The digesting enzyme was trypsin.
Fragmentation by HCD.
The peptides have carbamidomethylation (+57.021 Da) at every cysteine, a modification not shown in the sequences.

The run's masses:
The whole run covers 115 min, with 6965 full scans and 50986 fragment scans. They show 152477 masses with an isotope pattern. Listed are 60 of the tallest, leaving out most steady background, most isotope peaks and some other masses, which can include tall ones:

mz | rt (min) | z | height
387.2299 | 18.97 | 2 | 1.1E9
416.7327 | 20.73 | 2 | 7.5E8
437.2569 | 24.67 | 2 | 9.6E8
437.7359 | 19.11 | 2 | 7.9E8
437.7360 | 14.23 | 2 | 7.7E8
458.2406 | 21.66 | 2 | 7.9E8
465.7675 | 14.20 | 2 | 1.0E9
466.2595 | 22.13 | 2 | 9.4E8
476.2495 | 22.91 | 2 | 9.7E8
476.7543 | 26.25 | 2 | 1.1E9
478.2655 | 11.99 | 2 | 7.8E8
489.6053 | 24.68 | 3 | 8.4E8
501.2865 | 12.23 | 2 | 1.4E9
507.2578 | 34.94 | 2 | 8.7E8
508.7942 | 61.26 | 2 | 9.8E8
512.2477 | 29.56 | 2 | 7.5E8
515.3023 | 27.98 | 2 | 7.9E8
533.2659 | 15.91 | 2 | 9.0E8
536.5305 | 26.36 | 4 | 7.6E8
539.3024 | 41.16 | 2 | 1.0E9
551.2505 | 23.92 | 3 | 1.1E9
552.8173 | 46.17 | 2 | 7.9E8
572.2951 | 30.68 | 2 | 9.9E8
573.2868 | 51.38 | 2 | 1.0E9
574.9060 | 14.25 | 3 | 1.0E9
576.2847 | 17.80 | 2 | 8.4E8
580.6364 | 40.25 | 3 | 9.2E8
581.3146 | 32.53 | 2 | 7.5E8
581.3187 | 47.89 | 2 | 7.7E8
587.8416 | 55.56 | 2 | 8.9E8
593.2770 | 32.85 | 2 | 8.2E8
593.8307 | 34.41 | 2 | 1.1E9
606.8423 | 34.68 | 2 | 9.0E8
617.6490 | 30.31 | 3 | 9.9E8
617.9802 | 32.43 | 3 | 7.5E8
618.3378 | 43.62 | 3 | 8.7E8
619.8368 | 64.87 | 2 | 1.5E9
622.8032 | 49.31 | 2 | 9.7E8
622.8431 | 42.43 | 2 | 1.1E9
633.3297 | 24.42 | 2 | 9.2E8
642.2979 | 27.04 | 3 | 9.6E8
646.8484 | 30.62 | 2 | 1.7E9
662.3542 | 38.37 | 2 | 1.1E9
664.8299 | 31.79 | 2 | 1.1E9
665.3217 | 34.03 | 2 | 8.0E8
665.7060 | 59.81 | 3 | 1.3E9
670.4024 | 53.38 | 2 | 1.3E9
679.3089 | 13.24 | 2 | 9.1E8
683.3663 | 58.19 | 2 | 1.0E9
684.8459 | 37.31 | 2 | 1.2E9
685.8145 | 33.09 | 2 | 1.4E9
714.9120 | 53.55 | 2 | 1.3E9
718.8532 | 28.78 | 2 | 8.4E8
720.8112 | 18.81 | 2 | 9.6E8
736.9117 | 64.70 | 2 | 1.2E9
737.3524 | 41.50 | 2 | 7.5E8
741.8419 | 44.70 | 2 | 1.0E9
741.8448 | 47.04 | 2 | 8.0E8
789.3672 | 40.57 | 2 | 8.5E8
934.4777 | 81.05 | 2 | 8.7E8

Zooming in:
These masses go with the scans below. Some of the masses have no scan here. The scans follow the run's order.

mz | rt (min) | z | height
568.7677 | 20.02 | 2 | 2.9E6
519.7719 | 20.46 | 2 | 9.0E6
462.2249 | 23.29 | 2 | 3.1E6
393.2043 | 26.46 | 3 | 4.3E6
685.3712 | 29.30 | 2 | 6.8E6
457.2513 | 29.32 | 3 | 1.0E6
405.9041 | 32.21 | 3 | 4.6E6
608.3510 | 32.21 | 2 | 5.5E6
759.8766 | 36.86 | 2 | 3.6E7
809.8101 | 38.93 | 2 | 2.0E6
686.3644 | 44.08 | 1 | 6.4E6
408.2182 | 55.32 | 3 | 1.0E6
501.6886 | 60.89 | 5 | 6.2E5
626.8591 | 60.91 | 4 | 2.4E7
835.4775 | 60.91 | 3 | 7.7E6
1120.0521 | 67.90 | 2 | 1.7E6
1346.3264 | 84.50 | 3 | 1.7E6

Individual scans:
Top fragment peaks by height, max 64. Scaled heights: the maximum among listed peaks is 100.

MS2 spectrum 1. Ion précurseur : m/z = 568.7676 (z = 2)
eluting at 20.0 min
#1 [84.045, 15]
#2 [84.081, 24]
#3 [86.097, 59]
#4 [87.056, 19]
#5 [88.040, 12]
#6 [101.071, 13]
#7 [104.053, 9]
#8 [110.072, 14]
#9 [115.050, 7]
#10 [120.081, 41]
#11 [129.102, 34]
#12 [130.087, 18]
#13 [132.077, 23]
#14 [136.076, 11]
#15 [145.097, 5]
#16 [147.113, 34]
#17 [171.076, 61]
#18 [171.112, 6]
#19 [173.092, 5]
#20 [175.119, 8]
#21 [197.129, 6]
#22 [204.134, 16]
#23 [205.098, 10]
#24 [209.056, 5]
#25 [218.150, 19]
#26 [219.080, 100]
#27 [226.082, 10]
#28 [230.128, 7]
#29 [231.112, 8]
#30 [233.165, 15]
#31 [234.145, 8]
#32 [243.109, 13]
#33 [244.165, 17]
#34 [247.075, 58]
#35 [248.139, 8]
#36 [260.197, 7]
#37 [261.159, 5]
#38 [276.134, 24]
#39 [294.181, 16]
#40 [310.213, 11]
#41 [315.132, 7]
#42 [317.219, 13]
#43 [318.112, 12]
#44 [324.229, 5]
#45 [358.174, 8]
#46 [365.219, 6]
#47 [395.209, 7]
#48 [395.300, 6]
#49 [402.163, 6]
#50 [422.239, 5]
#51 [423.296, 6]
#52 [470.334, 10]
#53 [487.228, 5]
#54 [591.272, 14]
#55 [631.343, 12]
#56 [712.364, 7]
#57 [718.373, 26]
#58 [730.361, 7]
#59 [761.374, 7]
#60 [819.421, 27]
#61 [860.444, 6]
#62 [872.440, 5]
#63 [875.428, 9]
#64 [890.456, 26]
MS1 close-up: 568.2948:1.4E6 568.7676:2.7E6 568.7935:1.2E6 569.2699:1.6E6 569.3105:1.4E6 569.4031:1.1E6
Proposed sequence: DMATSGEQLGK
Assignment confidence: 0.99
Peak assignments:
a2 219.080
imm L/I 86.097
b2 247.075
y1 147.113
y1-18 129.102
y8 819.421
y7 718.373
y9 890.456
imm K-17 84.081
y1-17 130.087
y2 204.134
imm E-18 84.045
y3 317.219
imm Q 101.071
a1 88.040
y6 631.343
b3 318.112
imm M 104.053
int. GEQ 315.132
int. LG 171.112
int. SGEQ 402.163
int. AT 173.092
y9-18 872.440
int. AT-28 145.097

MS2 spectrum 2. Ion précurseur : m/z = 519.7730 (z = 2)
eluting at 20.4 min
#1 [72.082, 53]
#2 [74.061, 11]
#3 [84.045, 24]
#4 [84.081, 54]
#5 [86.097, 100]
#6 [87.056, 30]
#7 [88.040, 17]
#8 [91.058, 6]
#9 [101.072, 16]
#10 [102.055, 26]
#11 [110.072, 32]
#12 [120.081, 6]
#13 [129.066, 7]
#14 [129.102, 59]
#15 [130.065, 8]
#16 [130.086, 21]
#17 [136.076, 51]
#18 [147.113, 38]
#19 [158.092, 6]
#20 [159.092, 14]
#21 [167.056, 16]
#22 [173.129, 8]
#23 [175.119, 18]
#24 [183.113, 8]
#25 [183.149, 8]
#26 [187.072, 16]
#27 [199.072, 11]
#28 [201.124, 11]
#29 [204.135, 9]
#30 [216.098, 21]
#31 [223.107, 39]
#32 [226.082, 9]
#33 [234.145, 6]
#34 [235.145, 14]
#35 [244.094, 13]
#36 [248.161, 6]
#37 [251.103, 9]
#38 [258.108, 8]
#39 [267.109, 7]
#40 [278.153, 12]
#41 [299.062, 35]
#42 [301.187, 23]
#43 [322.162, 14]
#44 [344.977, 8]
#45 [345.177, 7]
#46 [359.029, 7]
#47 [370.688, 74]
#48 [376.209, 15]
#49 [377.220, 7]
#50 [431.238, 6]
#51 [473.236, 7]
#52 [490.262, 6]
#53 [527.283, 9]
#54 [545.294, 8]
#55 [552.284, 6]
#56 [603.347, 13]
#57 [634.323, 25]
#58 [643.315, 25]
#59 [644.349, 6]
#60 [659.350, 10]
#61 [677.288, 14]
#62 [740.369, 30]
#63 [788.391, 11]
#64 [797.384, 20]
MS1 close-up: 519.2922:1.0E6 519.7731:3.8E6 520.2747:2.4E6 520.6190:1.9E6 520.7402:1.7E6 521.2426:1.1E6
Proposed sequence: WTHELAPGK
Assignment confidence: 0.50
Peak assignments:
imm L/I 86.097
y1-18 129.102
imm K-17 84.081
y1 147.113
imm H 110.072
imm E 102.055
imm E-18 84.045
y3 301.187
y1-17 130.086
y7^2+ 376.209
imm W 159.092
imm T 74.061
y2 204.135

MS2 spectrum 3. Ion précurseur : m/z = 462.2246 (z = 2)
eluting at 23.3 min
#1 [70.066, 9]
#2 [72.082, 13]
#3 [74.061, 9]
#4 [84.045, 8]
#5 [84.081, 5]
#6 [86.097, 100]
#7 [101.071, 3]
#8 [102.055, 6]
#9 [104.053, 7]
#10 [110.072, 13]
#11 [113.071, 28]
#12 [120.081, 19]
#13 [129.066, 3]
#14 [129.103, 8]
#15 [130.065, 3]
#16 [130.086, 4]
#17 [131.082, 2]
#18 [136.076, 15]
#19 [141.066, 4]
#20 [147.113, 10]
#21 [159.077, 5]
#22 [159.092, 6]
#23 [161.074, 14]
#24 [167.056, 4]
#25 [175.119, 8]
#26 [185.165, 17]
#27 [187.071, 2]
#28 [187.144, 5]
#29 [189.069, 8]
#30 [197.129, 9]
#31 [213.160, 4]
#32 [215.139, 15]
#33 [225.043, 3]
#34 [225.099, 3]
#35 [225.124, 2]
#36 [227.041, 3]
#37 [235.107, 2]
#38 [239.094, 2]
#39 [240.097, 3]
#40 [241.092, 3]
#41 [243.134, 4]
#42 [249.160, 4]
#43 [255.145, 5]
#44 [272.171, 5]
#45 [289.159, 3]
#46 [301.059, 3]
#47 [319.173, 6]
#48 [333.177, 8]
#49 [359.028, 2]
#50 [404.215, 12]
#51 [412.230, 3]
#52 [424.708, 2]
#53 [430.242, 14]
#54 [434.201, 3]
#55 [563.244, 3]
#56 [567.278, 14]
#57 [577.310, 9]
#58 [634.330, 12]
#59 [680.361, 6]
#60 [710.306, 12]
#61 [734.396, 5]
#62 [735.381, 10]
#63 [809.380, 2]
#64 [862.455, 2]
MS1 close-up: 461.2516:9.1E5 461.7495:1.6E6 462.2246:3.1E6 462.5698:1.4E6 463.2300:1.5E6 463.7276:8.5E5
Proposed sequence: GMTGFGTPR
Assignment confidence: 0.99
Peak assignments:
imm F 120.081
y4 430.242
a2 161.074
y6 634.330
y7 735.381
imm P 70.066
imm T 74.061
y5 577.310
y1 175.119
b2 189.069
imm M 104.053
y2-17 255.145
y2 272.171
y4-18 412.230
y5^2+ 289.159
y8-18^2+ 424.708
Another precursor seems to contribute: IVFEDGSR [z=2] - b2 213.160, y3 319.173, y4 434.201, y5 563.244, y7 809.380

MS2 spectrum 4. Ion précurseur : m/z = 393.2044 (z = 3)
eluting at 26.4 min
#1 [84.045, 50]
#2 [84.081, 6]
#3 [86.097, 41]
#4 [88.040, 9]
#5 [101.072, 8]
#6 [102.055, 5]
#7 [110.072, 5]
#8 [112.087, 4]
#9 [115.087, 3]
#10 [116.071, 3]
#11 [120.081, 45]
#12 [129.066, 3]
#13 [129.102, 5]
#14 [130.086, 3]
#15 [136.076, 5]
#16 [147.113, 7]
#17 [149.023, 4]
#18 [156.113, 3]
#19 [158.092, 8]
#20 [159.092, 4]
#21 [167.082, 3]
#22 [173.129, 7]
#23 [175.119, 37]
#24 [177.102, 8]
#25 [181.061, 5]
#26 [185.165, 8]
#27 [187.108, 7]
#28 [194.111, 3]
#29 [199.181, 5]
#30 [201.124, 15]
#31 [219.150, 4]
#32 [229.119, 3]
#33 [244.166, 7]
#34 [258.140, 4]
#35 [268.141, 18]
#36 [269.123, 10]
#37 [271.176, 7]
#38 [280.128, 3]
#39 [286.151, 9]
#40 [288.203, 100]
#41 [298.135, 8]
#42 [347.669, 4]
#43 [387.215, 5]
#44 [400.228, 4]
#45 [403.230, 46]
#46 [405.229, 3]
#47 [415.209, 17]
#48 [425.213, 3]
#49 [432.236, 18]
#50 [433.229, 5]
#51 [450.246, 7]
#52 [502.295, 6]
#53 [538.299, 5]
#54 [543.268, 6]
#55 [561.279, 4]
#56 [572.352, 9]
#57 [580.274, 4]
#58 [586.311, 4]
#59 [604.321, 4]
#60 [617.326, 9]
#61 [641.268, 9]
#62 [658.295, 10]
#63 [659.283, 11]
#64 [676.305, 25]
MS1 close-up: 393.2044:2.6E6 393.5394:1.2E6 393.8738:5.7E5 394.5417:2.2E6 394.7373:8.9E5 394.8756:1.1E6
Proposed sequence: ERFQDVDIR
Assignment confidence: 0.99
Peak assignments:
y2 288.203
imm E-18 84.045
y3 403.230
imm F 120.081
imm L/I 86.097
y1 175.119
b5 676.305
b2-18 268.141
int. RFQ 432.236
b3-18 415.209
int. DI-28 201.124
b5-17 659.283
b5-18 658.295
b2-17 269.123
b2 286.151
imm D 88.040
y5 617.326
y1-17 158.092
imm Q 101.072
y2-17 271.176
b4-18 543.268
y4 502.295
a1 102.055
b4 561.279
imm R-17 112.087
a3 405.229
int. DI 229.119

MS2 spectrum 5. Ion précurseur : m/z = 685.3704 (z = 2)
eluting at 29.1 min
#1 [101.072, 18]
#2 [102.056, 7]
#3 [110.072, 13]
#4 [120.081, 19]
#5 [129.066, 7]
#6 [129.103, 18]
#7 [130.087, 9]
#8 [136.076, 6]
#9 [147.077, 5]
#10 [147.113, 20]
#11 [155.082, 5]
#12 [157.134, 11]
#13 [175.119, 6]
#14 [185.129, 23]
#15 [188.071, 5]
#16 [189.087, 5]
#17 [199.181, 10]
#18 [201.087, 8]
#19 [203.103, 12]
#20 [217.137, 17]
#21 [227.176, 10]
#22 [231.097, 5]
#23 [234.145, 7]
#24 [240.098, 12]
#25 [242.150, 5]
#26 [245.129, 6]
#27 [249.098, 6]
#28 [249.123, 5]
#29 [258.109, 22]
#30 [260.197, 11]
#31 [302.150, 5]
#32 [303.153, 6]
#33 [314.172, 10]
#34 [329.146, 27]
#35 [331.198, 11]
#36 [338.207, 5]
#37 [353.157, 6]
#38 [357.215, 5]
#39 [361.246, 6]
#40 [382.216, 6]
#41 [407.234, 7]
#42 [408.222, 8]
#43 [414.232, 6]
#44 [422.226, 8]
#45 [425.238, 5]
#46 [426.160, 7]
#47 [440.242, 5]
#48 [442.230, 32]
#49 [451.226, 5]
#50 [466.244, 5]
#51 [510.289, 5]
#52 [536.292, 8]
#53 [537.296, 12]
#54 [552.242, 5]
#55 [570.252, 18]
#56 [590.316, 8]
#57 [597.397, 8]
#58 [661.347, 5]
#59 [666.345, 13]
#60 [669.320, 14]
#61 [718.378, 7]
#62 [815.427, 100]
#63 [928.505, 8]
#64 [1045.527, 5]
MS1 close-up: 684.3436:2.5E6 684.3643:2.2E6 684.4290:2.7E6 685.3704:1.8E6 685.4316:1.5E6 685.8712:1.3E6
Proposed sequence: IAEQIPGASGAEVK
Assignment confidence: 0.99
Peak assignments:
y9 815.427
b4 442.230
int. AEQ 329.146
b2 185.129
int. GAE 258.109
y1 147.113
imm Q 101.072
y1-18 129.103
int. GAE-18 240.098
a2 157.134
b3 314.172
y1-17 130.087
y6 590.316
y10 928.505
imm E 102.056
y8 718.378
a4 414.232
y3-18 357.215
y7 661.347

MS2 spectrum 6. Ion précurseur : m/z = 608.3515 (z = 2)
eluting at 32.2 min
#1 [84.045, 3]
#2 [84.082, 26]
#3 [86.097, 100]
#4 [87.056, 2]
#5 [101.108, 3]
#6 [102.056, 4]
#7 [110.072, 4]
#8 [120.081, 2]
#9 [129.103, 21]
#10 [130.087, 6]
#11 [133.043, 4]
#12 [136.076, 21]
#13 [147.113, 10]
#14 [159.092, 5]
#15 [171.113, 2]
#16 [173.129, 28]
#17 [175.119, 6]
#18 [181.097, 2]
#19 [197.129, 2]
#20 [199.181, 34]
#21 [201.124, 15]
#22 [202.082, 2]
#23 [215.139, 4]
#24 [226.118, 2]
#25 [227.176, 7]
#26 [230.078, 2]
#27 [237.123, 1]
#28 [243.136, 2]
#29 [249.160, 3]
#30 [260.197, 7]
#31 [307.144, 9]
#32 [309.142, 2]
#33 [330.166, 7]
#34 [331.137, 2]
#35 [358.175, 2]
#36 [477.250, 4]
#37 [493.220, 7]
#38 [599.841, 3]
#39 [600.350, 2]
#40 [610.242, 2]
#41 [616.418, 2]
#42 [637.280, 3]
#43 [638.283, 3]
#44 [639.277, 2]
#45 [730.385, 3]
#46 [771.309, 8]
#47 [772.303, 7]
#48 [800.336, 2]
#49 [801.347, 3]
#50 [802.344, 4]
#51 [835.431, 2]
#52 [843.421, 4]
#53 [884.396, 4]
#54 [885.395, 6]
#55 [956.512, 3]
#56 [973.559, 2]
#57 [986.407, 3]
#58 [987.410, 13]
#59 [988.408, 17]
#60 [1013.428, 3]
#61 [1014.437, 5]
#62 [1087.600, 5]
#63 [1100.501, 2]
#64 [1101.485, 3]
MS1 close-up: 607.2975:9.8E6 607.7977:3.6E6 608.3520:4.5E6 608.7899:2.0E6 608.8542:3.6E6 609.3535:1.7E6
Proposed sequence: KNDELATAILK
Assignment confidence: 0.99
Peak assignments:
imm L/I 86.097
imm K-17 84.082
y1-18 129.103
y1 147.113
y2 260.197
y1-17 130.087
y10 1087.600
imm E 102.056
b8 843.421
imm E-18 84.045
b9 956.512
precursor-17^2+ 599.841
a1 101.108
imm N 87.056
y9 973.559
b2-17 226.118
b3 358.175
Another precursor seems to contribute: SLELYDSCAR [z=2] - y1 175.119, b2 201.124, b3 330.166, y4 493.220, y6 771.309, y7 884.396

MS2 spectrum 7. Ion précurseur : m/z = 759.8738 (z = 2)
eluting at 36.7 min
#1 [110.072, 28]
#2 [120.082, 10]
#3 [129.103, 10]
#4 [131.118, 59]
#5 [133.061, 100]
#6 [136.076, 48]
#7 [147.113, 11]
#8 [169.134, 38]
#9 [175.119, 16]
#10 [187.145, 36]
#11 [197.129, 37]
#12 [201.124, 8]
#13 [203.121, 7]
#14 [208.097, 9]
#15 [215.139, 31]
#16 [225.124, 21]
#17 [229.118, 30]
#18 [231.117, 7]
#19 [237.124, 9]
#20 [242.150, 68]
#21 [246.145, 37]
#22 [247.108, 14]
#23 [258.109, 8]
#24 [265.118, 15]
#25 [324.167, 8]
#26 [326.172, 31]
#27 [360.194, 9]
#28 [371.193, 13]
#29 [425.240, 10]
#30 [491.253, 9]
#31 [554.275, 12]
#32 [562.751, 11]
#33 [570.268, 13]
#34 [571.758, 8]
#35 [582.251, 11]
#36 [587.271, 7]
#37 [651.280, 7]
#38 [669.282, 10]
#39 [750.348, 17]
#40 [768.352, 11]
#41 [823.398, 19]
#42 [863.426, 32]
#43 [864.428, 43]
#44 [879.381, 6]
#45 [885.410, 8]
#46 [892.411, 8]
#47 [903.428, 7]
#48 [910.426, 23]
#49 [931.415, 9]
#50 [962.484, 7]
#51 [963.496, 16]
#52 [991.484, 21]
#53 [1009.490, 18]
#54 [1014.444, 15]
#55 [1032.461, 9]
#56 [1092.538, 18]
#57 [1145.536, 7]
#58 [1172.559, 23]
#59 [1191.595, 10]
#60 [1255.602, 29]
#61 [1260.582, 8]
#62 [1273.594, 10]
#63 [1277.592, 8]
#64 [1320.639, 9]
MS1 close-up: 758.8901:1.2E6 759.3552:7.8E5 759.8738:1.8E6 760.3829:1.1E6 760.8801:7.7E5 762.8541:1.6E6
Proposed sequence: LQESEVHSVYTLN
Assignment confidence: 0.99
Peak assignments:
y1 133.061
b2 242.150
imm Y 136.076
y2 246.145
int. TL-18 197.129
int. TL-28 187.145
int. TL 215.139
y2-17 229.118
b11-18 1255.602
imm H 110.072
b10 1172.559
b8 910.426
b9-18 991.484
b2-17 225.124
b7 823.398
b9 1009.490
int. YT 265.118
int. YT-18 247.108
b3 371.193
int. YT-28 237.124
b8-18 892.411
y11-17 1260.582
int. QE 258.109
int. VHS 324.167
y11 1277.592
b5 587.271

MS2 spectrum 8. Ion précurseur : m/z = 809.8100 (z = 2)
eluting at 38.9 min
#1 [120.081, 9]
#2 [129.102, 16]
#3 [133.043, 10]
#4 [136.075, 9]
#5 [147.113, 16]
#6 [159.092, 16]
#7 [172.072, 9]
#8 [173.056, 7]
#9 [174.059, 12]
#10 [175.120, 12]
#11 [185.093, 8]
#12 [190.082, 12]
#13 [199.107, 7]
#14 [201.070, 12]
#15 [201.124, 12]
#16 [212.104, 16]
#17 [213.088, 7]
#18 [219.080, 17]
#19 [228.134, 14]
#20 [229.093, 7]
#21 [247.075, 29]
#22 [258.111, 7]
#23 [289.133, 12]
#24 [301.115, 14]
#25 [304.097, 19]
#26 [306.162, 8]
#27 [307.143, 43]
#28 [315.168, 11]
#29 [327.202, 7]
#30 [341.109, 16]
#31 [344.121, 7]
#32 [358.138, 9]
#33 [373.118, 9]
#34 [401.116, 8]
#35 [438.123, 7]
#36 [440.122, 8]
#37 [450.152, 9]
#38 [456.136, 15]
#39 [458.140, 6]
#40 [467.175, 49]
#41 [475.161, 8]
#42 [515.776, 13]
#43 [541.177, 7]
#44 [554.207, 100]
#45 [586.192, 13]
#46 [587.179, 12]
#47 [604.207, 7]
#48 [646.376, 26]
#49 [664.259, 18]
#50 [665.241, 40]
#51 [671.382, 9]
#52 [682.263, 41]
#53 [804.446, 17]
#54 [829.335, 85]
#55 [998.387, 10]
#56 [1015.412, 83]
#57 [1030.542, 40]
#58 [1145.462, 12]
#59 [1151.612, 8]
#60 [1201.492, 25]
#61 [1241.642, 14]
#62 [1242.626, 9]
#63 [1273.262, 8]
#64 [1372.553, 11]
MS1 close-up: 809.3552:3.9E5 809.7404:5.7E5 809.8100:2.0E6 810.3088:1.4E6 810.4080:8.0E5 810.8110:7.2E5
Proposed sequence: MDGNGEWFQSCCK
Assignment confidence: 0.99
Peak assignments:
y4 554.207
y6 829.335
y7 1015.412
y3 467.175
y2 307.143
y5 682.263
y5-17 665.241
b2 247.075
y9 1201.492
b3 304.097
y5-18 664.259
a2 219.080
y1 147.113
imm W 159.092
y1-18 129.102
b6-18 586.192
y2-18 289.133
b6-17 587.179
y11 1372.553
y7-17 998.387
imm C(cam) 133.043
int. GN 172.072
imm F 120.081
y3-17 450.152
b5 475.161
b4-17 401.116
int. GNG 229.093
int. DGNG 344.121
b6 604.207
b5-17 458.140
Another precursor seems to contribute: DGQGVAASVQSVSPNPESAPTTTVK [z=3] - b2 173.056, b3 301.115, b4 358.138, y6 646.376, y8 804.446, y10 1030.542, y12 1241.642

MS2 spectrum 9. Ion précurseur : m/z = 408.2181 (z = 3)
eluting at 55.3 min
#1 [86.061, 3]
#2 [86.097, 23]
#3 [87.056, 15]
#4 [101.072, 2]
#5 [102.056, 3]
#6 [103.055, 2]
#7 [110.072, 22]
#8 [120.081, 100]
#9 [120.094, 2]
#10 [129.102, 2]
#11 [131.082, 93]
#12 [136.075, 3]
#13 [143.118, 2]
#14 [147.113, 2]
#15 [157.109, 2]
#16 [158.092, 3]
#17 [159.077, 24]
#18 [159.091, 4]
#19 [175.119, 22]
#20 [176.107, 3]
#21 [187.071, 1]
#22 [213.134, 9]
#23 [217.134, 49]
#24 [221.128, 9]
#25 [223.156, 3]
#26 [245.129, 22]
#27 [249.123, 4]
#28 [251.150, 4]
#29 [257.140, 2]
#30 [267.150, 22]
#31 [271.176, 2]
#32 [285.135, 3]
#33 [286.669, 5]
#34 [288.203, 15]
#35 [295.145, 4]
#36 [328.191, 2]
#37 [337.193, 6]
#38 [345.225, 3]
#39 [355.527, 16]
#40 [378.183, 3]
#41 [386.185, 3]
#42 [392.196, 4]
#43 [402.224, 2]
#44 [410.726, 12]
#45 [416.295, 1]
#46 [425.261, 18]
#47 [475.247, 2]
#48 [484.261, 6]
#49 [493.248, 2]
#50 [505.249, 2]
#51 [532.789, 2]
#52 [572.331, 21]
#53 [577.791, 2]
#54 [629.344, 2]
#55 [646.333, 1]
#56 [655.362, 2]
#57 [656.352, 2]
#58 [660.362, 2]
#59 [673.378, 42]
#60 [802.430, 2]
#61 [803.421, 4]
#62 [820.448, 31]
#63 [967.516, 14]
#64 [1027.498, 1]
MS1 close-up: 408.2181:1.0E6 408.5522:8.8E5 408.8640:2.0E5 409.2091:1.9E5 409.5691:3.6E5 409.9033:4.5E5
Proposed sequence: SAPFFTFHLR
Assignment confidence: 0.99
Peak assignments:
imm F 120.081
a2 131.082
int. PF-28 217.134
y5 673.378
y6 820.448
b2 159.077
imm L/I 86.097
imm H 110.072
int. FF-28 267.150
y1 175.119
int. PF 245.129
y4 572.331
y3 425.261
y8^3+ 355.527
y2 288.203
y7 967.516
y6^2+ 410.726
int. FT-28 221.128
y3^2+ 213.134
y7^2+ 484.261
y5^2+ 337.193
y4^2+ 286.669
int. FF 295.145
int. HL 251.150
int. PFF 392.196
y6-17 803.421
int. FT 249.123
int. FH 285.135
y1-17 158.092
int. HL-28 223.156
int. TFH 386.185
y5-17 656.352
y5-18^2+ 328.191
int. PFFT 493.248
y8^2+ 532.789
y6-18 802.430
y5-18 655.362
y2-17 271.176
y1-18 157.109
int. FH-28 257.140

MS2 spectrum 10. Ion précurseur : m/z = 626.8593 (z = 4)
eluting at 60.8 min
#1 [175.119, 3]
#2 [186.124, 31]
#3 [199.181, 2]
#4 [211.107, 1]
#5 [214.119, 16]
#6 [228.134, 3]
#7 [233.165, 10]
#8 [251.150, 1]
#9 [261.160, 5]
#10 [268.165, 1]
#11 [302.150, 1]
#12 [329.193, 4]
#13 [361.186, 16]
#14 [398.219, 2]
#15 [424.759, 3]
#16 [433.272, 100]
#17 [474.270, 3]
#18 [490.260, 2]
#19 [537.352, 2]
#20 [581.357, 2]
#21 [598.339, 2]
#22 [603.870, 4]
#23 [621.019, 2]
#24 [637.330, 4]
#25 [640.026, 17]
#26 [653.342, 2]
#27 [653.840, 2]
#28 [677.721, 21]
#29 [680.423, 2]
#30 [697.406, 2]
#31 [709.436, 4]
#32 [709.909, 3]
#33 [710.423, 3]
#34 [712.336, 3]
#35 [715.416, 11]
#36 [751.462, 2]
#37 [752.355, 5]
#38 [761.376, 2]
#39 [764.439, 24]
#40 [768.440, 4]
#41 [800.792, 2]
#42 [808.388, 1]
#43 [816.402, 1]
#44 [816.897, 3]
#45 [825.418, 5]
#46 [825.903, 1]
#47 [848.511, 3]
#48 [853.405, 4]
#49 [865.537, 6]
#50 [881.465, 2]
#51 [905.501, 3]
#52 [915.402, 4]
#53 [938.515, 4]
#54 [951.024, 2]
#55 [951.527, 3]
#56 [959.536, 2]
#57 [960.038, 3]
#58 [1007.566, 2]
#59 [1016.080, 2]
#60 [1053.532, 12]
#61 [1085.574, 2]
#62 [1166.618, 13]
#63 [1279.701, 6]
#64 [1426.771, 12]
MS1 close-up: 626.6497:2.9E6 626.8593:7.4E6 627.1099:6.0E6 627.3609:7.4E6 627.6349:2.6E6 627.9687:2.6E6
Proposed sequence: NVFIIGATNRPDIIDPAVLRPGR
Assignment confidence: 0.99
Peak assignments:
y8^2+ 433.272
a2 186.124
y21^3+ 764.439
y19^3+ 677.721
y18^3+ 640.026
b3 361.186
b2 214.119
b7 715.416
int. FI-28 233.165
y8 865.537
int. FI 261.160
y3 329.193
y11^2+ 603.870
y8-17^2+ 424.759
y8-17 848.511
y1 175.119
b4 474.270
y18^2+ 13C 960.038
y13^2+ 709.909
y18-17^2+ 13C 951.527
y19^2+ 1016.080
y18^2+ 959.536
y18-17^2+ 951.024
y17^3+ 621.019
b7-18 697.406
y7-17 751.462
y5-17 581.357
y19-17^2+ 1007.566
y6-17 680.423
int. PAVLR 537.352
int. PAV 268.165

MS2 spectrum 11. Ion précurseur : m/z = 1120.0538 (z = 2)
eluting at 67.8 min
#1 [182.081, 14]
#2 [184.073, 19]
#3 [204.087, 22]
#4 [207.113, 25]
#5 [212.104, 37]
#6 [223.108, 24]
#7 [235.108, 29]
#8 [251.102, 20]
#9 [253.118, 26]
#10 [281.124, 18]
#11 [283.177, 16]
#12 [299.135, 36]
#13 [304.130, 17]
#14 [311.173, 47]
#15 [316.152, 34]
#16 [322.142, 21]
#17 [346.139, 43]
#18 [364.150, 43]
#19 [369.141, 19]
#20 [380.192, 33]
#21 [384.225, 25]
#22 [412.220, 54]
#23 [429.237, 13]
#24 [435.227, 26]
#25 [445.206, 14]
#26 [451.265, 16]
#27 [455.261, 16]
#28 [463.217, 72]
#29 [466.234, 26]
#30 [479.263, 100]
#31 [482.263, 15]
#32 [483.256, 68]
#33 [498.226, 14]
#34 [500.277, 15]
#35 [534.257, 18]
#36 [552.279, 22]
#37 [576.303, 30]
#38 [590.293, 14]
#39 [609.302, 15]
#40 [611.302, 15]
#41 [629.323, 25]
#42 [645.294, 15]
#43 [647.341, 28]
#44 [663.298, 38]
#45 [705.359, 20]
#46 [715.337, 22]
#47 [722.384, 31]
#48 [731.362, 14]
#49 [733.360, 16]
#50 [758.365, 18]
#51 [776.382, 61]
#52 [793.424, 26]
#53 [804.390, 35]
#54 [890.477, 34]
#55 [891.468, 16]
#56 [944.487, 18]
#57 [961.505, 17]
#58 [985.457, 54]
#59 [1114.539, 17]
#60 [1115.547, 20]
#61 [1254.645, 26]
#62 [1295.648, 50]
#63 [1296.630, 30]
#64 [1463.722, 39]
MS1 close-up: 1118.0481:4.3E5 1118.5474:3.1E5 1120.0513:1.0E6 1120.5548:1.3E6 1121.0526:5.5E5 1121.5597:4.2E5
Proposed sequence: FSEVIAEPAPNVPSNLASYAY
Assignment confidence: 0.99
Peak assignments:
int. PAPNV 479.263
b4 463.217
int. PSNLA 483.256
b7 776.382
y9 985.457
int. PSNL 412.220
int. PNV 311.173
b3 364.150
b3-18 346.139
y14 1463.722
int. PSN 299.135
int. SEV 316.152
int. PAPN 380.192
b5 576.303
b2 235.108
b6 647.341
a4 435.227
y2 253.118
b12 1254.645
a2 207.113
b6-18 629.323
int. ASY 322.142
b7-18 758.365
int. PSN-18 281.124
int. ASY-18 304.130
int. PNVPSN 609.302
b4-18 445.206
y1 182.081
int. SEVI 429.237

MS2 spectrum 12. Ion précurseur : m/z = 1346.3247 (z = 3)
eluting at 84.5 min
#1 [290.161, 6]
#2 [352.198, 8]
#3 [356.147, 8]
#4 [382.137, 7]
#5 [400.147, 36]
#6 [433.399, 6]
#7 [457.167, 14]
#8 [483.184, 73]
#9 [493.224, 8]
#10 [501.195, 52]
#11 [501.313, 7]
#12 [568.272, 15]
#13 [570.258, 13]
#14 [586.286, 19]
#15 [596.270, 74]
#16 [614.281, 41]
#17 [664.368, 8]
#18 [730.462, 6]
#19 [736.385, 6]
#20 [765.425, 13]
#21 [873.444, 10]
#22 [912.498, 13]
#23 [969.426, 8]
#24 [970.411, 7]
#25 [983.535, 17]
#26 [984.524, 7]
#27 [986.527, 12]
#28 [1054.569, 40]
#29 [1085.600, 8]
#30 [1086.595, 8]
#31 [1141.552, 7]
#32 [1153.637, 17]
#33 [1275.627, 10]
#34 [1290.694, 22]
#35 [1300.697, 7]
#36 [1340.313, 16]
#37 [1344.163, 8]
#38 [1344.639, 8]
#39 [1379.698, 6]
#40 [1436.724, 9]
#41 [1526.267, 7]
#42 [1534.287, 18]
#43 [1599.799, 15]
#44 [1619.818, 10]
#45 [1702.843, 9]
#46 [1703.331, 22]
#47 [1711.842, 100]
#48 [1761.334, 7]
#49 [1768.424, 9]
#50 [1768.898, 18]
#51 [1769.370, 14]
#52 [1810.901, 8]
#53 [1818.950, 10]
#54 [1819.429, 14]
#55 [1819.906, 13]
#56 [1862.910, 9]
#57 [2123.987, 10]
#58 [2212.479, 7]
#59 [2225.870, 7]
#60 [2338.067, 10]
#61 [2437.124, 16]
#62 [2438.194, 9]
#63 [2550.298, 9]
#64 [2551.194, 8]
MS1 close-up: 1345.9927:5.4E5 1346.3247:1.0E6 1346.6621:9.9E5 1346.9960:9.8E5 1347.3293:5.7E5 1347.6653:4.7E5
Proposed sequence: no reliable match
Seems to contain ions of: MMHTIPEEPVLAHIVSQMENESNQHVAAFTYNVLR [z=3] - b3 400.147, b4 501.195, y4 501.313, b5 614.281, y6 765.425, y7 912.498, y8 983.535, y9 1054.569, y10 1153.637, y11 1290.694, b14 1599.799, y14 1619.818, y16 1862.910

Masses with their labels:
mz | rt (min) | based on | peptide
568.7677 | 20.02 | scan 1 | DMATSGEQLGK
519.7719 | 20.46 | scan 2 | WTHELAPGK (uncertain)
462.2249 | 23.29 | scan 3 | GMTGFGTPR
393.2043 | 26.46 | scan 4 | ERFQDVDIR
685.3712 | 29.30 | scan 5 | IAEQIPGASGAEVK
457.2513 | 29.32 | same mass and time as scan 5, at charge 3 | IAEQIPGASGAEVK
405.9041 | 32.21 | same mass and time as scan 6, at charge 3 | KNDELATAILK
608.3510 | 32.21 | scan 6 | KNDELATAILK
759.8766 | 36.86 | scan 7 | LQESEVHSVYTLN
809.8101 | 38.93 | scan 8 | MDGNGEWFQSCCK
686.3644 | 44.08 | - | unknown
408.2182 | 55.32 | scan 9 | SAPFFTFHLR
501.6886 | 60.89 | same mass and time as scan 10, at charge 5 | NVFIIGATNRPDIIDPAVLRPGR
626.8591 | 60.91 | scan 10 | NVFIIGATNRPDIIDPAVLRPGR
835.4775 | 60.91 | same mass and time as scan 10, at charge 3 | NVFIIGATNRPDIIDPAVLRPGR
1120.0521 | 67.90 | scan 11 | FSEVIAEPAPNVPSNLASYAY
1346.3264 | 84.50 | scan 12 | unknown